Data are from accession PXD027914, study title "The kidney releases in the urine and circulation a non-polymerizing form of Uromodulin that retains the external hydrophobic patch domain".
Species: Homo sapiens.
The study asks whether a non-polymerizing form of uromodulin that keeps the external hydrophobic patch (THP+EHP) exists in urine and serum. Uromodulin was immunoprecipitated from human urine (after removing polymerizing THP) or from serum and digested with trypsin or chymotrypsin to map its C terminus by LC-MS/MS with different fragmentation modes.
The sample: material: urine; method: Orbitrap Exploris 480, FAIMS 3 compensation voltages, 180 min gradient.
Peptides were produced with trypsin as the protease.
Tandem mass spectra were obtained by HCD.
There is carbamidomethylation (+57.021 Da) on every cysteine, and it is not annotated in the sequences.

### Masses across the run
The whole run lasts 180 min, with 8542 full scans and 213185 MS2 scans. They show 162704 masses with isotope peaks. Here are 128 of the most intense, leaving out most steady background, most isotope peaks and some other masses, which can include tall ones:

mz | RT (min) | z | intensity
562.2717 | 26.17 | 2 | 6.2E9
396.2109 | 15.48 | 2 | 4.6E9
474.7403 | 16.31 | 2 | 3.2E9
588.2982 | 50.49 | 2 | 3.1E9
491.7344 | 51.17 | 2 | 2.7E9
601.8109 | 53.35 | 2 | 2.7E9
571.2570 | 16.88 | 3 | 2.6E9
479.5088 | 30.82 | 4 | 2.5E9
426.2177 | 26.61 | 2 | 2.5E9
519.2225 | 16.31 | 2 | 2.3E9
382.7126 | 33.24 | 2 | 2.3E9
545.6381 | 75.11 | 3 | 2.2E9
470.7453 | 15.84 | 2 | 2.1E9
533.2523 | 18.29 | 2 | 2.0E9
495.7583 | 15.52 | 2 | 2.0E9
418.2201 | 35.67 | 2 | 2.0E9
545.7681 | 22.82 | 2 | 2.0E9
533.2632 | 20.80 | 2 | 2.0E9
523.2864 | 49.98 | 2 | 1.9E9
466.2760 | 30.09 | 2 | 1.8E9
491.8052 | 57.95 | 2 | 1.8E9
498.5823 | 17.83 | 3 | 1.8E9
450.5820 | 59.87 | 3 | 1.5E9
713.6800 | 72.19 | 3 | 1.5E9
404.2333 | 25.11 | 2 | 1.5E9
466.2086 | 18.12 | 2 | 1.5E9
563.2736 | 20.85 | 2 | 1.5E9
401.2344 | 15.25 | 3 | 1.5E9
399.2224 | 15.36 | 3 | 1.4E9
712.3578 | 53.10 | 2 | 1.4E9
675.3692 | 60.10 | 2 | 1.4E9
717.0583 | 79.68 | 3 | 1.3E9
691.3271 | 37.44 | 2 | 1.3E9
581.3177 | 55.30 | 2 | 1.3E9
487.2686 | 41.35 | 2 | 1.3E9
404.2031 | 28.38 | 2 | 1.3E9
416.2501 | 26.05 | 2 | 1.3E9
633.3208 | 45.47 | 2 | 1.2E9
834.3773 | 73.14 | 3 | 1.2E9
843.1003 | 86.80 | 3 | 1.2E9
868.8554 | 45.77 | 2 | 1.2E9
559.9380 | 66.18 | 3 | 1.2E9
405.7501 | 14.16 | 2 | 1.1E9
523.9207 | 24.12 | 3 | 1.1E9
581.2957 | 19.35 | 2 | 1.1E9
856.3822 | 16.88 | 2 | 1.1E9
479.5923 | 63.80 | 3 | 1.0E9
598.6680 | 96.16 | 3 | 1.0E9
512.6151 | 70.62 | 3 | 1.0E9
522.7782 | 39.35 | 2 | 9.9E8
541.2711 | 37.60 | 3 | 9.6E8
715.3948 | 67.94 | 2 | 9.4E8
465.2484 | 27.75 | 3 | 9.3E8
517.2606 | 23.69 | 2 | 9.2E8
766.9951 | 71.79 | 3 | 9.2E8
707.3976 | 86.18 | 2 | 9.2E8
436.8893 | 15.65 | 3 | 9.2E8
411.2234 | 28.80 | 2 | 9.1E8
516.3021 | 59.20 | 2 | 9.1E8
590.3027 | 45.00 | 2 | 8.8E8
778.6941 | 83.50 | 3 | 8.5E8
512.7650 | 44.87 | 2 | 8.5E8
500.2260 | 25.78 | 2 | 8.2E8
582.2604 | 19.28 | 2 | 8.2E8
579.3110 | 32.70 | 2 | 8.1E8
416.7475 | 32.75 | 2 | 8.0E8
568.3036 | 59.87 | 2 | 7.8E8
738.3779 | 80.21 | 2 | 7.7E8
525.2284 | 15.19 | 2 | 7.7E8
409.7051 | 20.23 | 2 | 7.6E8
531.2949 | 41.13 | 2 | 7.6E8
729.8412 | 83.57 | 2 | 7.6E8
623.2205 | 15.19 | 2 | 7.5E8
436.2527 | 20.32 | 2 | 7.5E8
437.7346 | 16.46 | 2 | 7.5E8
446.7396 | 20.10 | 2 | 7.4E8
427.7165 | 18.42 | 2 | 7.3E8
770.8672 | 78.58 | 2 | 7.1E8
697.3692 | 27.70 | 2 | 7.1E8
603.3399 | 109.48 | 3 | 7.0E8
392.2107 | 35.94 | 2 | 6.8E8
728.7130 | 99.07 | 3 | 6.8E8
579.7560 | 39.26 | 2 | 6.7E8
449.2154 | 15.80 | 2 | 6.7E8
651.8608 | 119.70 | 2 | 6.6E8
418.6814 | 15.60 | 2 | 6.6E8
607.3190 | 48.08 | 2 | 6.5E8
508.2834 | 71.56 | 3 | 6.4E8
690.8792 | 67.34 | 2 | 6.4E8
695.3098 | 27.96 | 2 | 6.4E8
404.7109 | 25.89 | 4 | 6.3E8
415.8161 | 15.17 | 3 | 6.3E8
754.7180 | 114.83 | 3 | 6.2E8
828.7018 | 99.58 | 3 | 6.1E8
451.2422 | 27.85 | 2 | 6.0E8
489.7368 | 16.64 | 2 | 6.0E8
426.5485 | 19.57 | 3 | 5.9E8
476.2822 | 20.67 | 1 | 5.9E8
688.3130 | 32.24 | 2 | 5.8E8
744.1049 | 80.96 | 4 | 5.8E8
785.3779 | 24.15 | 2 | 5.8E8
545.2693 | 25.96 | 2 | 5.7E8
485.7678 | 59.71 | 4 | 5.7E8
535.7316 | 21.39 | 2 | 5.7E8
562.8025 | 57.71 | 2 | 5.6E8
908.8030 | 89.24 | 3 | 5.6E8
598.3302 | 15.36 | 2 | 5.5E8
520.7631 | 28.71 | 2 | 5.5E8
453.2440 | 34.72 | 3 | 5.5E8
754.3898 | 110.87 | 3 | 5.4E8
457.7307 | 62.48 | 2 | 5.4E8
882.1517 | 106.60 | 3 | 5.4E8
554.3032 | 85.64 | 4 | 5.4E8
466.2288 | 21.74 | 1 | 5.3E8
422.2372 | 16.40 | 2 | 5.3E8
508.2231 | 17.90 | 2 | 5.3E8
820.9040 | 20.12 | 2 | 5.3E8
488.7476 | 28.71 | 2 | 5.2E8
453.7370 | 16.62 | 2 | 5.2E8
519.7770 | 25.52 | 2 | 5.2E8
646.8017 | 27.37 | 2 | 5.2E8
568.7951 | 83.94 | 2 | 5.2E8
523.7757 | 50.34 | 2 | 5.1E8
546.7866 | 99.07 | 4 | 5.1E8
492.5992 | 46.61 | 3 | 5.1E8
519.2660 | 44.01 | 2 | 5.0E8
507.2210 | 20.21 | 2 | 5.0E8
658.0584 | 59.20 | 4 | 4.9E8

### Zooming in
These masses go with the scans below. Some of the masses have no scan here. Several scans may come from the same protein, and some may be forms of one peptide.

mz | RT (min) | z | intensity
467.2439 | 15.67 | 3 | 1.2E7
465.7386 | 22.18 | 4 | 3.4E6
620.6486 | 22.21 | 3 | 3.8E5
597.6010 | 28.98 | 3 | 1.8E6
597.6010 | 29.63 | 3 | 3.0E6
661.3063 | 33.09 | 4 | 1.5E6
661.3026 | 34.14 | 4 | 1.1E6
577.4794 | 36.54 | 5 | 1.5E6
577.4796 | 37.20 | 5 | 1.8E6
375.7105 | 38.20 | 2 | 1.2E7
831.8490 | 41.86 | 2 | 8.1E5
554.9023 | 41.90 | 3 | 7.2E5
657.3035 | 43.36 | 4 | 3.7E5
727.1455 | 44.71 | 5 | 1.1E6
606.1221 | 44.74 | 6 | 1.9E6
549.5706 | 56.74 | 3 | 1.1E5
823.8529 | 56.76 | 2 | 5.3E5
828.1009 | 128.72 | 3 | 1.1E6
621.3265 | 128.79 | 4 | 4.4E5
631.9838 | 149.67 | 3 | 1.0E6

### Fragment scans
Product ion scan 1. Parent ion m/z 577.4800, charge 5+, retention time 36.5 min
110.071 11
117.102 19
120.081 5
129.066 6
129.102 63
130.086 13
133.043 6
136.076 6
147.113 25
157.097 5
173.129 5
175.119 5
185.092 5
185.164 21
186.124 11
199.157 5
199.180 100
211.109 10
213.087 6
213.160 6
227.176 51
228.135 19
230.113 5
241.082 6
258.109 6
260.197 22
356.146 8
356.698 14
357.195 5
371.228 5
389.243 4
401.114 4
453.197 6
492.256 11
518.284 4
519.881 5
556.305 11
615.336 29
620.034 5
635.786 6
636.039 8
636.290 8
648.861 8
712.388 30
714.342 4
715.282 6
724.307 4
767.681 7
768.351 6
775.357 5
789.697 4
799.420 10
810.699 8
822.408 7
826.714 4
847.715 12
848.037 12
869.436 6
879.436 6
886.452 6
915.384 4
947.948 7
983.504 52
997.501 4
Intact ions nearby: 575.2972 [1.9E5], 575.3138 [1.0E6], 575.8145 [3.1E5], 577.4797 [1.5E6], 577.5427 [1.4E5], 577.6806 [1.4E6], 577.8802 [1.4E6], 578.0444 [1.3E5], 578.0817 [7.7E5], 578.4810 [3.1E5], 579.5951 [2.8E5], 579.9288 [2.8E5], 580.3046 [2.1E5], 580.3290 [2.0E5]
Rank 1: LLVQECM(+15.99)VHDCADGKKPSSPPEELK (99%)
Source protein: Urokinase-type plasminogen activator (PLAU, P00749)
Fragment assignments: 147.113 is y1+, 260.197 is y2+, 389.243 is y3+, 518.284 is y4+, 615.336 is y5+, 712.388 is y6+, 356.698 is y6++, 799.420 is y7+, 886.452 is y8+, 983.504 is y9+, 492.256 is y9++, 556.305 is y10++, 648.861 is y12++, 947.948 is y17++, 714.342 is y19+++, 767.681 is y20+++, 810.699 is y21+++, 227.176 is b2+, 129.102 is y1-H2O+, 130.086 is y1-NH3+, 371.228 is y3-H2O+, 199.180 is a2+, 157.097 is int PS-CO, 185.092 is int PS, 185.164 is int LV-CO, 186.124 is int GK, 213.160 is int LV, 228.135 is int VQ, 230.113 is int QE-CO, 258.109 is int QE, 356.146 is int PEE, 453.197 is int PPEE, 110.071 is Imm-H, 133.043 is Imm-C(cam)

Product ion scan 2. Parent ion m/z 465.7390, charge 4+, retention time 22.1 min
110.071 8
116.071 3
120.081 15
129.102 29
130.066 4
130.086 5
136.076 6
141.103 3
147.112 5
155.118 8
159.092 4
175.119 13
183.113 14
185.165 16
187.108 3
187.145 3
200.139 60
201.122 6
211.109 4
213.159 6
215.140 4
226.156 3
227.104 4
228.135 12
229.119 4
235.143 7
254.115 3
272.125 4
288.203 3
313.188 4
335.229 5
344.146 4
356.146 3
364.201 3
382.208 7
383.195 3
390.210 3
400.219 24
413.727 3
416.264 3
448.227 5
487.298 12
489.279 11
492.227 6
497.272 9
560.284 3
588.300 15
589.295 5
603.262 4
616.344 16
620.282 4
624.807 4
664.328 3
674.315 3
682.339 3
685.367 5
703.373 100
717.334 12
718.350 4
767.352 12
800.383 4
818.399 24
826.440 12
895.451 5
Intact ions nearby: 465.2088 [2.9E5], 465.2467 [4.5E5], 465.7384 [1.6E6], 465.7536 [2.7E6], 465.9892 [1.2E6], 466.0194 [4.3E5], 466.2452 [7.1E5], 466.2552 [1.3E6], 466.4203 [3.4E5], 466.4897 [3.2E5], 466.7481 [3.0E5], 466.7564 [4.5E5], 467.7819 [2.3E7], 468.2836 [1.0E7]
Rank 1: KPSSPPEELKFQCGQK (99%)
Source protein: Urokinase-type plasminogen activator (PLAU, P00749)
Fragment assignments: 147.112 is y1+, 492.227 is y4+, 620.282 is y5+, 767.352 is y6+, 895.451 is y7+, 448.227 is y7++, 682.339 is y11++, 226.156 is b2+, 313.188 is b3+, 400.219 is b4+, 497.272 is b5+, 129.102 is y1-H2O+, 130.086 is y1-NH3+, 603.262 is y5-NH3+, 560.284 is y9-H2O++, 624.807 is y10-H2O++, 382.208 is b4-H2O+, 383.195 is b4-NH3+, 254.115 is int PSS-H2O, 272.125 is int PSS, 356.146 is int PEE, 120.081 is Imm-F

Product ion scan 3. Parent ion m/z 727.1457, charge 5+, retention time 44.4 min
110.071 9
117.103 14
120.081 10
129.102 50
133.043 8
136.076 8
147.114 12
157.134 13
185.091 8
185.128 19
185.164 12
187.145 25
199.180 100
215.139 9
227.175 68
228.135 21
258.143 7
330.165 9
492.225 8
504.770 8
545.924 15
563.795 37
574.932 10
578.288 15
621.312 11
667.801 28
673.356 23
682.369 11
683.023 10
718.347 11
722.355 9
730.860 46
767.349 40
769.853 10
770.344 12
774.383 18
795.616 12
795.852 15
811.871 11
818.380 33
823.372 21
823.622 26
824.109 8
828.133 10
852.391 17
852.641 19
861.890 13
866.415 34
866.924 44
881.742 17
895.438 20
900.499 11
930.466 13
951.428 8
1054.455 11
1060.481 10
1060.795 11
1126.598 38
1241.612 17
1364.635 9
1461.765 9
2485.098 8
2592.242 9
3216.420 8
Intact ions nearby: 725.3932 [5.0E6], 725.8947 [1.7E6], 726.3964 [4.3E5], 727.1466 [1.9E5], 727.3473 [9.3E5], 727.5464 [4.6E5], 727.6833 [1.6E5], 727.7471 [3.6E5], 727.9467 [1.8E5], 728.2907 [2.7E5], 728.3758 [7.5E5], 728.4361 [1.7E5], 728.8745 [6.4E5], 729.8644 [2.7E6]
Compared with scan 1, this peptide measures about 748.33 Da heavier. Shared peaks include that scan's b2+ and y1+. Shifted by that mass, divided by the ion's charge: that scan's y6++ to 730.860 (y12++ here), y9++ to 866.415 (y15++ here), y10++ to 930.466 (y16++ here).
Rank 1: LLVQECM(+15.99)VHDCADGKKPSSPPEELKFQCGQK (90%)
Source protein: Urokinase-type plasminogen activator (PLAU, P00749)
Fragment assignments: 147.114 is y1+, 492.225 is y4+, 767.349 is y6+, 895.438 is y7+, 504.770 is y8++, 730.860 is y12++, 774.383 is y13++, 866.415 is y15++, 930.466 is y16++, 881.742 is y23+++, 227.175 is b2+, 129.102 is y1-H2O+, 258.143 is y2-NH3+, 722.355 is y12-NH3++, 199.180 is a2+, 110.071 is Imm-H, 120.081 is Imm-F, 133.043 is Imm-C(cam), 866.924 is y15++ M+1

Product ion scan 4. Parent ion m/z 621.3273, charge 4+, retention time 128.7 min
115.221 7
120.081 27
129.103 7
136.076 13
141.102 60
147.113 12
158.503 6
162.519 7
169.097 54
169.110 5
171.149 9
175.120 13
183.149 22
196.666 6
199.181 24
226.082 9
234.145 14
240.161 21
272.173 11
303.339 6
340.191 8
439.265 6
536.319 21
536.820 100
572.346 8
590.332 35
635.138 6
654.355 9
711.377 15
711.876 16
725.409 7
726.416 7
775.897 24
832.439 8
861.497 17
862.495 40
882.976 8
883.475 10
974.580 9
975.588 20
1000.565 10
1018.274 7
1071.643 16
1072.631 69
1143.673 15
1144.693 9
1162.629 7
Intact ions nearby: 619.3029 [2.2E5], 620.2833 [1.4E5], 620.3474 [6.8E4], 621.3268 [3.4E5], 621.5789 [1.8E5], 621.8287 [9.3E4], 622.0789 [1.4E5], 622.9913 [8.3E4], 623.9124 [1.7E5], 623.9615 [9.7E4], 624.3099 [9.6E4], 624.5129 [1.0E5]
Rank 1: IIGGEFTTIENQPWFAAIYRR (90%)
Source protein: Urokinase-type plasminogen activator (PLAU, P00749)
Fragment assignments: 175.120 is y1+, 590.332 is y9++, 654.355 is y10++, 711.377 is y11++, 775.897 is y12++, 832.439 is y13++, 882.976 is y14++, 1162.629 is y9-NH3+, 199.181 is a2+, 120.081 is Imm-F, 136.076 is Imm-Y, 711.876 is y11++ M+1, 883.475 is y14++ M+1

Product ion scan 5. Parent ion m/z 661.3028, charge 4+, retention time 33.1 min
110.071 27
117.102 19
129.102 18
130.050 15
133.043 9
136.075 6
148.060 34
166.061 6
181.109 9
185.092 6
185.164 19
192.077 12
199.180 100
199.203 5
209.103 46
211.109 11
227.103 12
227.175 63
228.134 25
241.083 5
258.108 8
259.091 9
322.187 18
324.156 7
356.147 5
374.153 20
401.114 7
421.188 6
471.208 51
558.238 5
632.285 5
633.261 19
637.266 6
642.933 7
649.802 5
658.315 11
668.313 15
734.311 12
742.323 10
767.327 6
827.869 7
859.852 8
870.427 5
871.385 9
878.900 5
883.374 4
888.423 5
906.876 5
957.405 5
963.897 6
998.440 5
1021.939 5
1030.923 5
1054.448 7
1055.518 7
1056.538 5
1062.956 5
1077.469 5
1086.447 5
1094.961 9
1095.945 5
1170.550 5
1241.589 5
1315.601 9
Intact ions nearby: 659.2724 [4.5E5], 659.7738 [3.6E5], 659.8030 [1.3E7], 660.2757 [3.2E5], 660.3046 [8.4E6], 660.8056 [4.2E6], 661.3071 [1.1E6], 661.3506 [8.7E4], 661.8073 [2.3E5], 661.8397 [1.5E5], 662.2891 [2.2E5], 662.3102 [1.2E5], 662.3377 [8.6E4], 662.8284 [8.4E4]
Compared with scan 1, the neutral mass is about 241.18 Da lighter. The peaks in common include that scan's b2+. Shifted by that mass: that scan's y3+ to 148.060 (y1+ here), y5+ to 374.153 (y3+ here), y6+ to 471.208 (y4+ here), y7+ to 558.238 (y5+ here), y9+ to 742.323 (y7+ here).
Rank 1: LLVQECM(+15.99)VHDCADGKKPSSPPEE (98%)
Source protein: Urokinase-type plasminogen activator (PLAU, P00749)
Fragment assignments: 148.060 is y1+, 374.153 is y3+, 471.208 is y4+, 558.238 is y5+, 742.323 is y7+, 870.427 is y8+, 1055.518 is y10+, 1170.550 is y11+, 1094.961 is y19++, 227.175 is b2+, 1241.589 is b10+, 130.050 is y1-H2O+, 259.091 is y2-H2O+, 356.147 is y3-H2O+, 1062.956 is y19-CH4SO++, 1086.447 is y19-NH3++, 199.180 is a2+, 185.092 is int PS, 227.103 is int PE, 228.134 is int VQ, 258.108 is int QE, 324.156 is int PPE, 110.071 is Imm-H, 133.043 is Imm-C(cam)

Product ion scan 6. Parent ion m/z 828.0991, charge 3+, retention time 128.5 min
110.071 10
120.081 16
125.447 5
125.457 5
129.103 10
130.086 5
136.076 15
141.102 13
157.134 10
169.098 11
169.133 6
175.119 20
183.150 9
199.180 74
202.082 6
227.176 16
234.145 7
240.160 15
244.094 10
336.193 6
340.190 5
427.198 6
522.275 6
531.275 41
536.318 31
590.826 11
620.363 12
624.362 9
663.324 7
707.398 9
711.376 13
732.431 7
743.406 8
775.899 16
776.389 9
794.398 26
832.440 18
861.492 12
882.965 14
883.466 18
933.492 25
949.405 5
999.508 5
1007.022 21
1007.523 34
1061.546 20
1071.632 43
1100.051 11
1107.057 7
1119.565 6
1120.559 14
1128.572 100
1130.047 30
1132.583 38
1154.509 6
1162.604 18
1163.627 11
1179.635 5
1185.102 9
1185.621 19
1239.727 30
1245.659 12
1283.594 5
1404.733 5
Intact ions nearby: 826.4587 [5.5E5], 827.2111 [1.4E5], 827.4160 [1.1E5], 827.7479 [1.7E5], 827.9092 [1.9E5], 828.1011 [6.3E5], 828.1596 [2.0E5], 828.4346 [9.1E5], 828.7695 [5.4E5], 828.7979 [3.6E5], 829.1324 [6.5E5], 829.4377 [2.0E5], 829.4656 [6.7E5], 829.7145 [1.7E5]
The same neutral mass as scan 4, in a different charge state and at about the same time. Recurring here: scan 4's y1+, y11++, y12++, y13++ and y14++.
Rank 1: IIGGEFTTIENQPWFAAIYRR (99%)
Source protein: Urokinase-type plasminogen activator (PLAU, P00749)
Fragment assignments: 175.119 is y1+, 1179.635 is y9+, 711.376 is y11++, 775.899 is y12++, 832.440 is y13++, 882.965 is y14++, 933.492 is y15++, 1007.022 is y16++, 1100.051 is y18++, 1128.572 is y19++, 1185.102 is y20++, 227.176 is b2+, 1061.546 is b10+, 1162.604 is y9-NH3+, 1404.733 is y11-NH3+, 1119.565 is y19-H2O++, 199.180 is a2+, 244.094 is int EN, 120.081 is Imm-F, 136.076 is Imm-Y, 883.466 is y14++ M+1, 1007.523 is y16++ M+1

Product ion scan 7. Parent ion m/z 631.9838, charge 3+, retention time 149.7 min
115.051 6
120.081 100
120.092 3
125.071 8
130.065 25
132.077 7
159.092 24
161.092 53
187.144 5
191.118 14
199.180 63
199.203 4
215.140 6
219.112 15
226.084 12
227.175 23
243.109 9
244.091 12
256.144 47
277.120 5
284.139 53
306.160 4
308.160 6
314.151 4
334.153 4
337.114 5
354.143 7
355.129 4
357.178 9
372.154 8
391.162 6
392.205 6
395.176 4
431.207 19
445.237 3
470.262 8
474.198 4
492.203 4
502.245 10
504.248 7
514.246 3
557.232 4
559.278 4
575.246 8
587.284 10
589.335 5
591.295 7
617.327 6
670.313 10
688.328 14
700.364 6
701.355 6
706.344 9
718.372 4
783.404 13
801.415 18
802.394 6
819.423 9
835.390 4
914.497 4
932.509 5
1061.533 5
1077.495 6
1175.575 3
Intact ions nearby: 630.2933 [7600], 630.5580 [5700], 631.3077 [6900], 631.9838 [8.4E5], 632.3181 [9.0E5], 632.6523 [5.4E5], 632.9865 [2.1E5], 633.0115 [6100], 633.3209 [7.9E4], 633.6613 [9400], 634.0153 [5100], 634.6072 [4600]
Rank 1: IIGGEFTTIENQPWFAA (99%)
Source protein: Urokinase-type plasminogen activator (PLAU, P00749)
Fragment assignments: 161.092 is y2+, 308.160 is y3+, 591.295 is y5+, 227.175 is b2+, 470.262 is b5+, 617.327 is b6+, 718.372 is b7+, 819.423 is b8+, 932.509 is b9+, 700.364 is b7-H2O+, 801.415 is b8-H2O+, 914.497 is b9-H2O+, 199.180 is a2+, 589.335 is a6+, 115.051 is int GG, 187.144 is int TI-CO, 191.118 is int FA-CO, 215.140 is int TI, 219.112 is int FA, 226.084 is int EN-H2O, 243.109 is int NQ, 244.091 is int EN, 256.144 is int PW-CO, 277.120 is int EF, 284.139 is int PW, 306.160 is int WF-CO, 334.153 is int WF, 354.143 is int ENQ-H2O, 357.178 is int IEN, 372.154 is int ENQ, 391.162 is int GGEF, 431.207 is int PWF, 502.245 is int PWFA, 120.081 is Imm-F, 159.092 is Imm-W

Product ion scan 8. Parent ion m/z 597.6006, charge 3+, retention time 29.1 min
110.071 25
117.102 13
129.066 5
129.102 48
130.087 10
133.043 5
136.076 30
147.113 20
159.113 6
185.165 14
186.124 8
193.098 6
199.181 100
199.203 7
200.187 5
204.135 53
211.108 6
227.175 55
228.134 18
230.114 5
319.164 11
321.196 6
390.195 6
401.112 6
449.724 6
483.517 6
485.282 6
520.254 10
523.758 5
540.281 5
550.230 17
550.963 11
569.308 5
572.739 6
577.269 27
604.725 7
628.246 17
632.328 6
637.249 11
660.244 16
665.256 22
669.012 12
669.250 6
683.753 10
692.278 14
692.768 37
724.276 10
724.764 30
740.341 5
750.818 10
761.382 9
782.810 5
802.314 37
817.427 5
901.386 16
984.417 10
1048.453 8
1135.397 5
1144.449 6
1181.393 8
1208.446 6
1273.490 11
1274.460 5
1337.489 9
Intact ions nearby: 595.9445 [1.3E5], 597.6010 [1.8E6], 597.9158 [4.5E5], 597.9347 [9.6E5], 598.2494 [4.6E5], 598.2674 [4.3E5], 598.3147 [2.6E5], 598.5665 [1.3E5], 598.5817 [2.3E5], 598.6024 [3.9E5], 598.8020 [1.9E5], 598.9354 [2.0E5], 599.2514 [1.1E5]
Rank 1: LLVQECM(+15.99)VHDCADGK (99%)
Source protein: Urokinase-type plasminogen activator (PLAU, P00749)
Fragment assignments: 147.113 is y1+, 204.135 is y2+, 319.164 is y3+, 390.195 is y4+, 550.230 is y5+, 665.256 is y6+, 802.314 is y7+, 901.386 is y8+, 1208.446 is y10+, 604.725 is y10++, 1337.489 is y11+, 669.250 is y11++, 782.810 is y13++, 227.175 is b2+, 129.102 is y1-H2O+, 130.087 is y1-NH3+, 186.124 is y2-H2O+, 984.417 is y9-CH4SO+, 1144.449 is y10-CH4SO+, 1273.490 is y11-CH4SO+, 637.249 is y11-CH4SO++, 660.244 is y11-H2O++, 724.276 is y12-H2O++, 724.764 is y12-NH3++, 750.818 is y13-CH4SO++, 199.181 is a2+, 228.134 is int VQ, 110.071 is Imm-H, 133.043 is Imm-C(cam)

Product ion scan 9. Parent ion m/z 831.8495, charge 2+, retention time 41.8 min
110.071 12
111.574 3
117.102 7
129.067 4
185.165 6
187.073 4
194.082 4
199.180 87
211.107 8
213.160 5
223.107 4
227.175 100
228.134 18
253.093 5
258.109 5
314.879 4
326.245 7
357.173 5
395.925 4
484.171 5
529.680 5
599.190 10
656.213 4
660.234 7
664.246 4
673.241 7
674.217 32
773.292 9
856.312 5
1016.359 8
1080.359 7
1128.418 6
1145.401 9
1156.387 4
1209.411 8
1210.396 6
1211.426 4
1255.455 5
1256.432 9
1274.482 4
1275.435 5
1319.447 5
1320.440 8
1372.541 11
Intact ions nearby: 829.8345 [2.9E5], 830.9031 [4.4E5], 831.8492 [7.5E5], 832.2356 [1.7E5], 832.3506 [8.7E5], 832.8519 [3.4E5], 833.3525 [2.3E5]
Relative to scan 8, this peptide measures about 128.10 Da lighter. Recurring here: that scan's b2+. Shifted by that mass: that scan's y7+ to 674.217 (y6+ here), y8+ to 773.292 (y7+ here), y10+ to 1080.359 (y9+ here), y11+ to 1209.411 (y10+ here).
Rank 1: LLVQECM(+15.99)VHDCADG (90%)
Source protein: Urokinase-type plasminogen activator (PLAU, P00749)
Fragment assignments: 674.217 is y6+, 773.292 is y7+, 1080.359 is y9+, 1209.411 is y10+, 227.175 is b2+, 326.245 is b3+, 656.213 is y6-H2O+, 1016.359 is y9-CH4SO+, 1145.401 is y10-CH4SO+, 1319.447 is y11-H2O+, 1320.440 is y11-NH3+, 660.234 is y11-H2O++, 199.180 is a2+, 185.165 is int LV-CO, 187.073 is int AD, 213.160 is int LV, 228.134 is int VQ, 253.093 is int HD, 258.109 is int QE, 110.071 is Imm-H

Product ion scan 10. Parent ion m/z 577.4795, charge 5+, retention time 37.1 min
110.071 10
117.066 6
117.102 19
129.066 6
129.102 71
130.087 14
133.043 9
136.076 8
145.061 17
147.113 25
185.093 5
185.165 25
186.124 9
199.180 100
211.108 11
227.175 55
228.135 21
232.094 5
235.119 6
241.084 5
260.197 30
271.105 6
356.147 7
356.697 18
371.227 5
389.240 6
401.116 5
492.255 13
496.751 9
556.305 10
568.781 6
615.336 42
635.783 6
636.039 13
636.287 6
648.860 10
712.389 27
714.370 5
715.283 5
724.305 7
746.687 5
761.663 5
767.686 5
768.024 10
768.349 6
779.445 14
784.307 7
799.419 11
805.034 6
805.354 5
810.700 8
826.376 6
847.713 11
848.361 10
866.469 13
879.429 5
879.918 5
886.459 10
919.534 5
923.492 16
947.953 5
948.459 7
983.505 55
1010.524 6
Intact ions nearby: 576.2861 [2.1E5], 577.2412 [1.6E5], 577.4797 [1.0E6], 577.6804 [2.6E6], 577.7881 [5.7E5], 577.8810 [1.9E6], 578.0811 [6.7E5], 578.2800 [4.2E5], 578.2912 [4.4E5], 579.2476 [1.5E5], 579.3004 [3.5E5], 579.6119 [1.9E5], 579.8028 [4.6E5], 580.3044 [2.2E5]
The same precursor as scan 1. The peaks in common include scan 1's y8+, y9+, y9++, y10++, y12++, y17++, y20+++ and y21+++.
Rank 1: LLVQECM(+15.99)VHDCADGKKPSSPPEELK (99%)
Source protein: Urokinase-type plasminogen activator (PLAU, P00749)
Fragment assignments: 147.113 is y1+, 260.197 is y2+, 389.240 is y3+, 615.336 is y5+, 712.389 is y6+, 356.697 is y6++, 799.419 is y7+, 886.459 is y8+, 983.505 is y9+, 492.255 is y9++, 556.305 is y10++, 648.860 is y12++, 879.429 is y16++, 947.953 is y17++, 767.686 is y20+++, 810.700 is y21+++, 227.175 is b2+, 129.102 is y1-H2O+, 130.087 is y1-NH3+, 371.227 is y3-H2O+, 199.180 is a2+, 185.093 is int PS, 186.124 is int GK, 228.135 is int VQ, 356.147 is int PEE, 110.071 is Imm-H, 133.043 is Imm-C(cam), 768.024 is y20+++ M+1, 948.459 is y17++ M+1

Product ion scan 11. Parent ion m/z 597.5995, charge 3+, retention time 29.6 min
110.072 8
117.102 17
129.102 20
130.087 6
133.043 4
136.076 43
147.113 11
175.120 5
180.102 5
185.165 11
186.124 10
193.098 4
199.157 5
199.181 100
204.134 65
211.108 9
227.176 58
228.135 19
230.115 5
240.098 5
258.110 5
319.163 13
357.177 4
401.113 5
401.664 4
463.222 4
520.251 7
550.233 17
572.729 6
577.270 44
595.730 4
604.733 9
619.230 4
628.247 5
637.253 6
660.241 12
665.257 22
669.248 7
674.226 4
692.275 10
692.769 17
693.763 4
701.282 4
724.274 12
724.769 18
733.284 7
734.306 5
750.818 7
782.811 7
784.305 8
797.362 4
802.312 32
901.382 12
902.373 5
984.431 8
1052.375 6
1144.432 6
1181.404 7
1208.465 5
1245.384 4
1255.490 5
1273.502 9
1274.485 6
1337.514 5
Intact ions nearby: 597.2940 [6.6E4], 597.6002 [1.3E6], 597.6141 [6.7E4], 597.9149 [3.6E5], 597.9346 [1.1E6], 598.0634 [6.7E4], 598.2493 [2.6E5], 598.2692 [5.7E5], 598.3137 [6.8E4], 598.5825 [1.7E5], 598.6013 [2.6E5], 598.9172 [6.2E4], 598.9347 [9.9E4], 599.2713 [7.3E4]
Same precursor as scan 8. Recurring here: that scan's y6+, y7+, y8+, y10+, y10++, y11+, y11++ and y13++.
Rank 1: LLVQECM(+15.99)VHDCADGK (99%)
Source protein: Urokinase-type plasminogen activator (PLAU, P00749)
Fragment assignments: 147.113 is y1+, 204.134 is y2+, 319.163 is y3+, 550.233 is y5+, 665.257 is y6+, 802.312 is y7+, 401.664 is y7++, 901.382 is y8+, 1208.465 is y10+, 604.733 is y10++, 1337.514 is y11+, 669.248 is y11++, 733.284 is y12++, 782.811 is y13++, 227.176 is b2+, 129.102 is y1-H2O+, 130.087 is y1-NH3+, 186.124 is y2-H2O+, 784.305 is y7-H2O+, 572.729 is y10-CH4SO++, 595.730 is y10-H2O++, 1273.502 is y11-CH4SO+, 637.253 is y11-CH4SO++, 660.241 is y11-H2O++, 701.282 is y12-CH4SO++, 724.274 is y12-H2O++, 724.769 is y12-NH3++, 750.818 is y13-CH4SO++, 199.181 is a2+, 228.135 is int VQ, 230.115 is int QE-CO, 240.098 is int QE-H2O, 258.110 is int QE, 357.177 is int VQE, 110.072 is Imm-H, 133.043 is Imm-C(cam)

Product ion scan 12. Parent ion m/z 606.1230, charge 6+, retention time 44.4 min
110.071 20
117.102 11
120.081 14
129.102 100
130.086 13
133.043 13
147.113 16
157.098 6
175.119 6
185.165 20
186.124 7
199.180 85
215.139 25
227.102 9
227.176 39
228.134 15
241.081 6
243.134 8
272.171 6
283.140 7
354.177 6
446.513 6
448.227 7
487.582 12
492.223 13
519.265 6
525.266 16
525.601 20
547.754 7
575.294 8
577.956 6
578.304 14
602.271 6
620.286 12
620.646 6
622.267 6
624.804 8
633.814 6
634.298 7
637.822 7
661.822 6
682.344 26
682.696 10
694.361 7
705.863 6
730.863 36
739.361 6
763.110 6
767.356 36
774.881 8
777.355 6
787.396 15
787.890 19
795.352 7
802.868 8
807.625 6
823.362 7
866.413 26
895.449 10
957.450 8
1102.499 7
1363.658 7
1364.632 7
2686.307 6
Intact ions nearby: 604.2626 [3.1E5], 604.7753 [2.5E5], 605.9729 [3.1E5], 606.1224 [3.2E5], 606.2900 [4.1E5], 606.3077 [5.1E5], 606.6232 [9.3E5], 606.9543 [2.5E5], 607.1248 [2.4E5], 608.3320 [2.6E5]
Same neutral mass as scan 3, at another charge and at about the same time. Shared peaks include scan 3's b2+, y1+, y4+, y6+, y7+, y12++ and y15++.
Rank 1: LLVQECM(+15.99)VHDCADGKKPSSPPEELKFQCGQK (90%)
Source protein: Urokinase-type plasminogen activator (PLAU, P00749)
Fragment assignments: 147.113 is y1+, 492.223 is y4+, 620.286 is y5+, 767.356 is y6+, 895.449 is y7+, 448.227 is y7++, 633.814 is y10++, 1363.658 is y11+, 682.344 is y11++, 730.863 is y12++, 487.582 is y12+++, 866.413 is y15++, 577.956 is y15+++, 620.646 is y16+++, 227.176 is b2+, 634.298 is b16+++, 129.102 is y1-H2O+, 130.086 is y1-NH3+, 624.804 is y10-H2O++, 199.180 is a2+, 186.124 is int GK, 215.139 is int EL-CO, 227.102 is int PE, 228.134 is int VQ, 243.134 is int EL, 110.071 is Imm-H, 120.081 is Imm-F, 133.043 is Imm-C(cam)

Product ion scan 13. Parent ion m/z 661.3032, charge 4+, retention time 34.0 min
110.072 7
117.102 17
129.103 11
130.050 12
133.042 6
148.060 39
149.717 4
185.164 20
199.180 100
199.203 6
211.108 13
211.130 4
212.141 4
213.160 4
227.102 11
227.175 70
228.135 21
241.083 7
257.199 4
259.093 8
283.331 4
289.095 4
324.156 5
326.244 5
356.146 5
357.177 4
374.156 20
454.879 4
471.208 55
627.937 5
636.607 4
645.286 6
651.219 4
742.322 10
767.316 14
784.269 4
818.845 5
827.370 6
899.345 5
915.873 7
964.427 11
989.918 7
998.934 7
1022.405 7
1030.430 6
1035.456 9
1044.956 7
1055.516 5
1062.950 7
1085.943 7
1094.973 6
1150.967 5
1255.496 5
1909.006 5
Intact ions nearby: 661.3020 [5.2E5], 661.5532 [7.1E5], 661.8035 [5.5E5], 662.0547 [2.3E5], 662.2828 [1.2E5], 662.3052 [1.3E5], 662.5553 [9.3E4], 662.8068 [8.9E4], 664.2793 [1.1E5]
The same precursor as scan 5. The peaks in common include scan 5's b2+, y1+, y3+, y4+ and y7+.
Rank 1: LLVQECM(+15.99)VHDCADGKKPSSPPEE (90%)
Source protein: Urokinase-type plasminogen activator (PLAU, P00749)
Fragment assignments: 148.060 is y1+, 374.156 is y3+, 471.208 is y4+, 742.322 is y7+, 827.370 is y15++, 1030.430 is y18++, 227.175 is b2+, 326.244 is b3+, 130.050 is y1-H2O+, 259.093 is y2-H2O+, 356.146 is y3-H2O+, 818.845 is y15-NH3++, 1085.943 is y19-H2O++, 199.180 is a2+, 185.164 is int LV-CO, 213.160 is int LV, 227.102 is int PE, 228.135 is int VQ, 257.199 is int KK, 324.156 is int PPE, 357.177 is int VQE, 110.072 is Imm-H, 133.042 is Imm-C(cam)

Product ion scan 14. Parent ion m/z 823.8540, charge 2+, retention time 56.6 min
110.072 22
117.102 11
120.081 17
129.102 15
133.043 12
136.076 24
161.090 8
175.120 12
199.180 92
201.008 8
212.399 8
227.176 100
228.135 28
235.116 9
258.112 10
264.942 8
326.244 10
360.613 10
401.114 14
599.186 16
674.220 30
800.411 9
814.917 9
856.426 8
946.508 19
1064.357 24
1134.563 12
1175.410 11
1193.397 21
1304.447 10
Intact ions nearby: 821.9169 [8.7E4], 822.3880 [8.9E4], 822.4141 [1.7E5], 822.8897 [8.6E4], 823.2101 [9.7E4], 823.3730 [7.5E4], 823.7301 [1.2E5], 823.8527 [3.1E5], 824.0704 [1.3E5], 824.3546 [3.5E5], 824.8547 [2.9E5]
Compared with scan 9, this peptide measures about 15.99 Da lighter. The peaks in common include scan 9's b2+, b3+ and y6+. Moved by the same mass: scan 9's y9+ to 1064.357, y10+ to 1193.397.
Rank 1: LLVQECMVHDCADG (90%)
Source protein: Urokinase-type plasminogen activator (PLAU, P00749)
Fragment assignments: 674.220 is y6+, 1064.357 is y9+, 1193.397 is y10+, 227.176 is b2+, 326.244 is b3+, 199.180 is a2+, 228.135 is int VQ, 110.072 is Imm-H, 133.043 is Imm-C(cam)

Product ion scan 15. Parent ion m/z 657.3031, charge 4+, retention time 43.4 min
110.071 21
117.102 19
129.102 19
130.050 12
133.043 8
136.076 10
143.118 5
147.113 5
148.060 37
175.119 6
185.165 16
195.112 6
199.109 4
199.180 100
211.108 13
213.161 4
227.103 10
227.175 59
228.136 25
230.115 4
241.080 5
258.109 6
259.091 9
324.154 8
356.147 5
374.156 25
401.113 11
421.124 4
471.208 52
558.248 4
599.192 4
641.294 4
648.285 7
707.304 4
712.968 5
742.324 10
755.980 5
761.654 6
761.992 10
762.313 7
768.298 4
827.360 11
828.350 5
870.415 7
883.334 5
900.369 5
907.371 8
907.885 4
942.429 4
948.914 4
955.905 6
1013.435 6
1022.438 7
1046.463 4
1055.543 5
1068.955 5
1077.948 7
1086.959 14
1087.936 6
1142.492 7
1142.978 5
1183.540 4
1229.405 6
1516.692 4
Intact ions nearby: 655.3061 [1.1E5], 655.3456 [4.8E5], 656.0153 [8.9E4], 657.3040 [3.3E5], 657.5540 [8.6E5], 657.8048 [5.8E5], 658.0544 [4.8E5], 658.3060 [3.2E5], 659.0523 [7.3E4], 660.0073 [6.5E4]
Compared with scan 5, the neutral mass is about 16.00 Da lighter. The peaks in common include scan 5's b2+, y1+, y3+, y4+, y5+, y7+ and y8+. Shifted by that mass, divided by the ion's charge: scan 5's y19++ to 1086.959.
Rank 1: LLVQECMVHDCADGKKPSSPPEE (99%)
Source protein: Urokinase-type plasminogen activator (PLAU, P00749)
Fragment assignments: 148.060 is y1+, 374.156 is y3+, 471.208 is y4+, 558.248 is y5+, 742.324 is y7+, 870.415 is y8+, 1055.543 is y10+, 827.360 is y15++, 942.429 is y17++, 1022.438 is y18++, 1086.959 is y19++, 227.175 is b2+, 130.050 is y1-H2O+, 259.091 is y2-H2O+, 356.147 is y3-H2O+, 1013.435 is y18-H2O++, 1077.948 is y19-H2O++, 1142.492 is y20-NH3++, 199.180 is a2+, 185.165 is int LV-CO, 195.112 is int PP, 199.109 is int PE-CO, 213.161 is int LV, 227.103 is int PE, 228.136 is int VQ, 230.115 is int QE-CO, 258.109 is int QE, 324.154 is int PPE, 421.124 is int ECM, 110.071 is Imm-H, 133.043 is Imm-C(cam)

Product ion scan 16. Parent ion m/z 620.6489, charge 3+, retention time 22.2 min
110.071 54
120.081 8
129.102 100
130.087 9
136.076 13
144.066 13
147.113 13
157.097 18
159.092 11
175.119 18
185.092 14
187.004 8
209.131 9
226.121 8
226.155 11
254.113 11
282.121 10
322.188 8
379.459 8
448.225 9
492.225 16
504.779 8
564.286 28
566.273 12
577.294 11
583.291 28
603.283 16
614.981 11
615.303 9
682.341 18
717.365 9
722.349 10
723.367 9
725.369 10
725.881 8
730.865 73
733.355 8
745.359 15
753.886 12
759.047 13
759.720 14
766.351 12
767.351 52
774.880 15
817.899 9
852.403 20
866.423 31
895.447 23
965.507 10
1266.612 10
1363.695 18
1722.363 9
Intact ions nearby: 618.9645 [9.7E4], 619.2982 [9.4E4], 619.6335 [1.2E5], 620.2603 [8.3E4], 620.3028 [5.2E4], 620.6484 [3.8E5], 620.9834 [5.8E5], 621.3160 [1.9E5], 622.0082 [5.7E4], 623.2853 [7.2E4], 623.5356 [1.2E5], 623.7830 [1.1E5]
Same neutral mass as scan 2, at another charge and at about the same time. Recurring here: scan 2's b2+, y1+, y4+, y6+, y7+, y7++ and y11++.
Rank 1: KPSSPPEELKFQCGQK (99%)
Source protein: Urokinase-type plasminogen activator (PLAU, P00749)
Fragment assignments: 147.113 is y1+, 492.225 is y4+, 767.351 is y6+, 895.447 is y7+, 448.225 is y7++, 1266.612 is y10+, 682.341 is y11++, 730.865 is y12++, 817.899 is y14++, 866.423 is y15++, 226.155 is b2+, 157.097 is b3++, 723.367 is b7+, 852.403 is b8+, 129.102 is y1-H2O+, 130.087 is y1-NH3+, 722.349 is y12-NH3++, 209.131 is b2-NH3+, 577.294 is b6-NH3+, 614.981 is precursor-NH3+++, 185.092 is int PS, 120.081 is Imm-F

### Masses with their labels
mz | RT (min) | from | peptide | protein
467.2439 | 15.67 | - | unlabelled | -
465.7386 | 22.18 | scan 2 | KPSSPPEELKFQCGQK | PLAU
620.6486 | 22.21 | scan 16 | KPSSPPEELKFQCGQK | PLAU
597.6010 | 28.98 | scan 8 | LLVQECM(+15.99)VHDCADGK | PLAU
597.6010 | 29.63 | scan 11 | LLVQECM(+15.99)VHDCADGK | PLAU
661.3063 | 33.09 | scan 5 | LLVQECM(+15.99)VHDCADGKKPSSPPEE | PLAU
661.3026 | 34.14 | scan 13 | LLVQECM(+15.99)VHDCADGKKPSSPPEE | PLAU
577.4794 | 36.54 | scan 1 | LLVQECM(+15.99)VHDCADGKKPSSPPEELK | PLAU
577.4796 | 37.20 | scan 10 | LLVQECM(+15.99)VHDCADGKKPSSPPEELK | PLAU
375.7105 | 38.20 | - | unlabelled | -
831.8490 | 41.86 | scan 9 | LLVQECM(+15.99)VHDCADG | PLAU
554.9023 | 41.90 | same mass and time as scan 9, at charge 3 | LLVQECM(+15.99)VHDCADG | PLAU
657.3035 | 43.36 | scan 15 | LLVQECMVHDCADGKKPSSPPEE | PLAU
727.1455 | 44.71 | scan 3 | LLVQECM(+15.99)VHDCADGKKPSSPPEELKFQCGQK | PLAU
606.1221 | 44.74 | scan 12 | LLVQECM(+15.99)VHDCADGKKPSSPPEELKFQCGQK | PLAU
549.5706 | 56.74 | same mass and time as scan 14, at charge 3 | LLVQECMVHDCADG | PLAU
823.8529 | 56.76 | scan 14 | LLVQECMVHDCADG | PLAU
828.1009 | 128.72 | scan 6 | IIGGEFTTIENQPWFAAIYRR | PLAU
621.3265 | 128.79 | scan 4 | IIGGEFTTIENQPWFAAIYRR | PLAU
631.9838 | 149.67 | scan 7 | IIGGEFTTIENQPWFAA | PLAU

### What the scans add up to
- Scans 1, 2, 3, 4, 5, 6, 7, 8, 9, 10, 11, 12, 13, 14, 15 and 16: 8 peptides of Urokinase-type plasminogen activator (PLAU, P00749). These scans cover residues 141-171 and 179-199 of its 431 residues.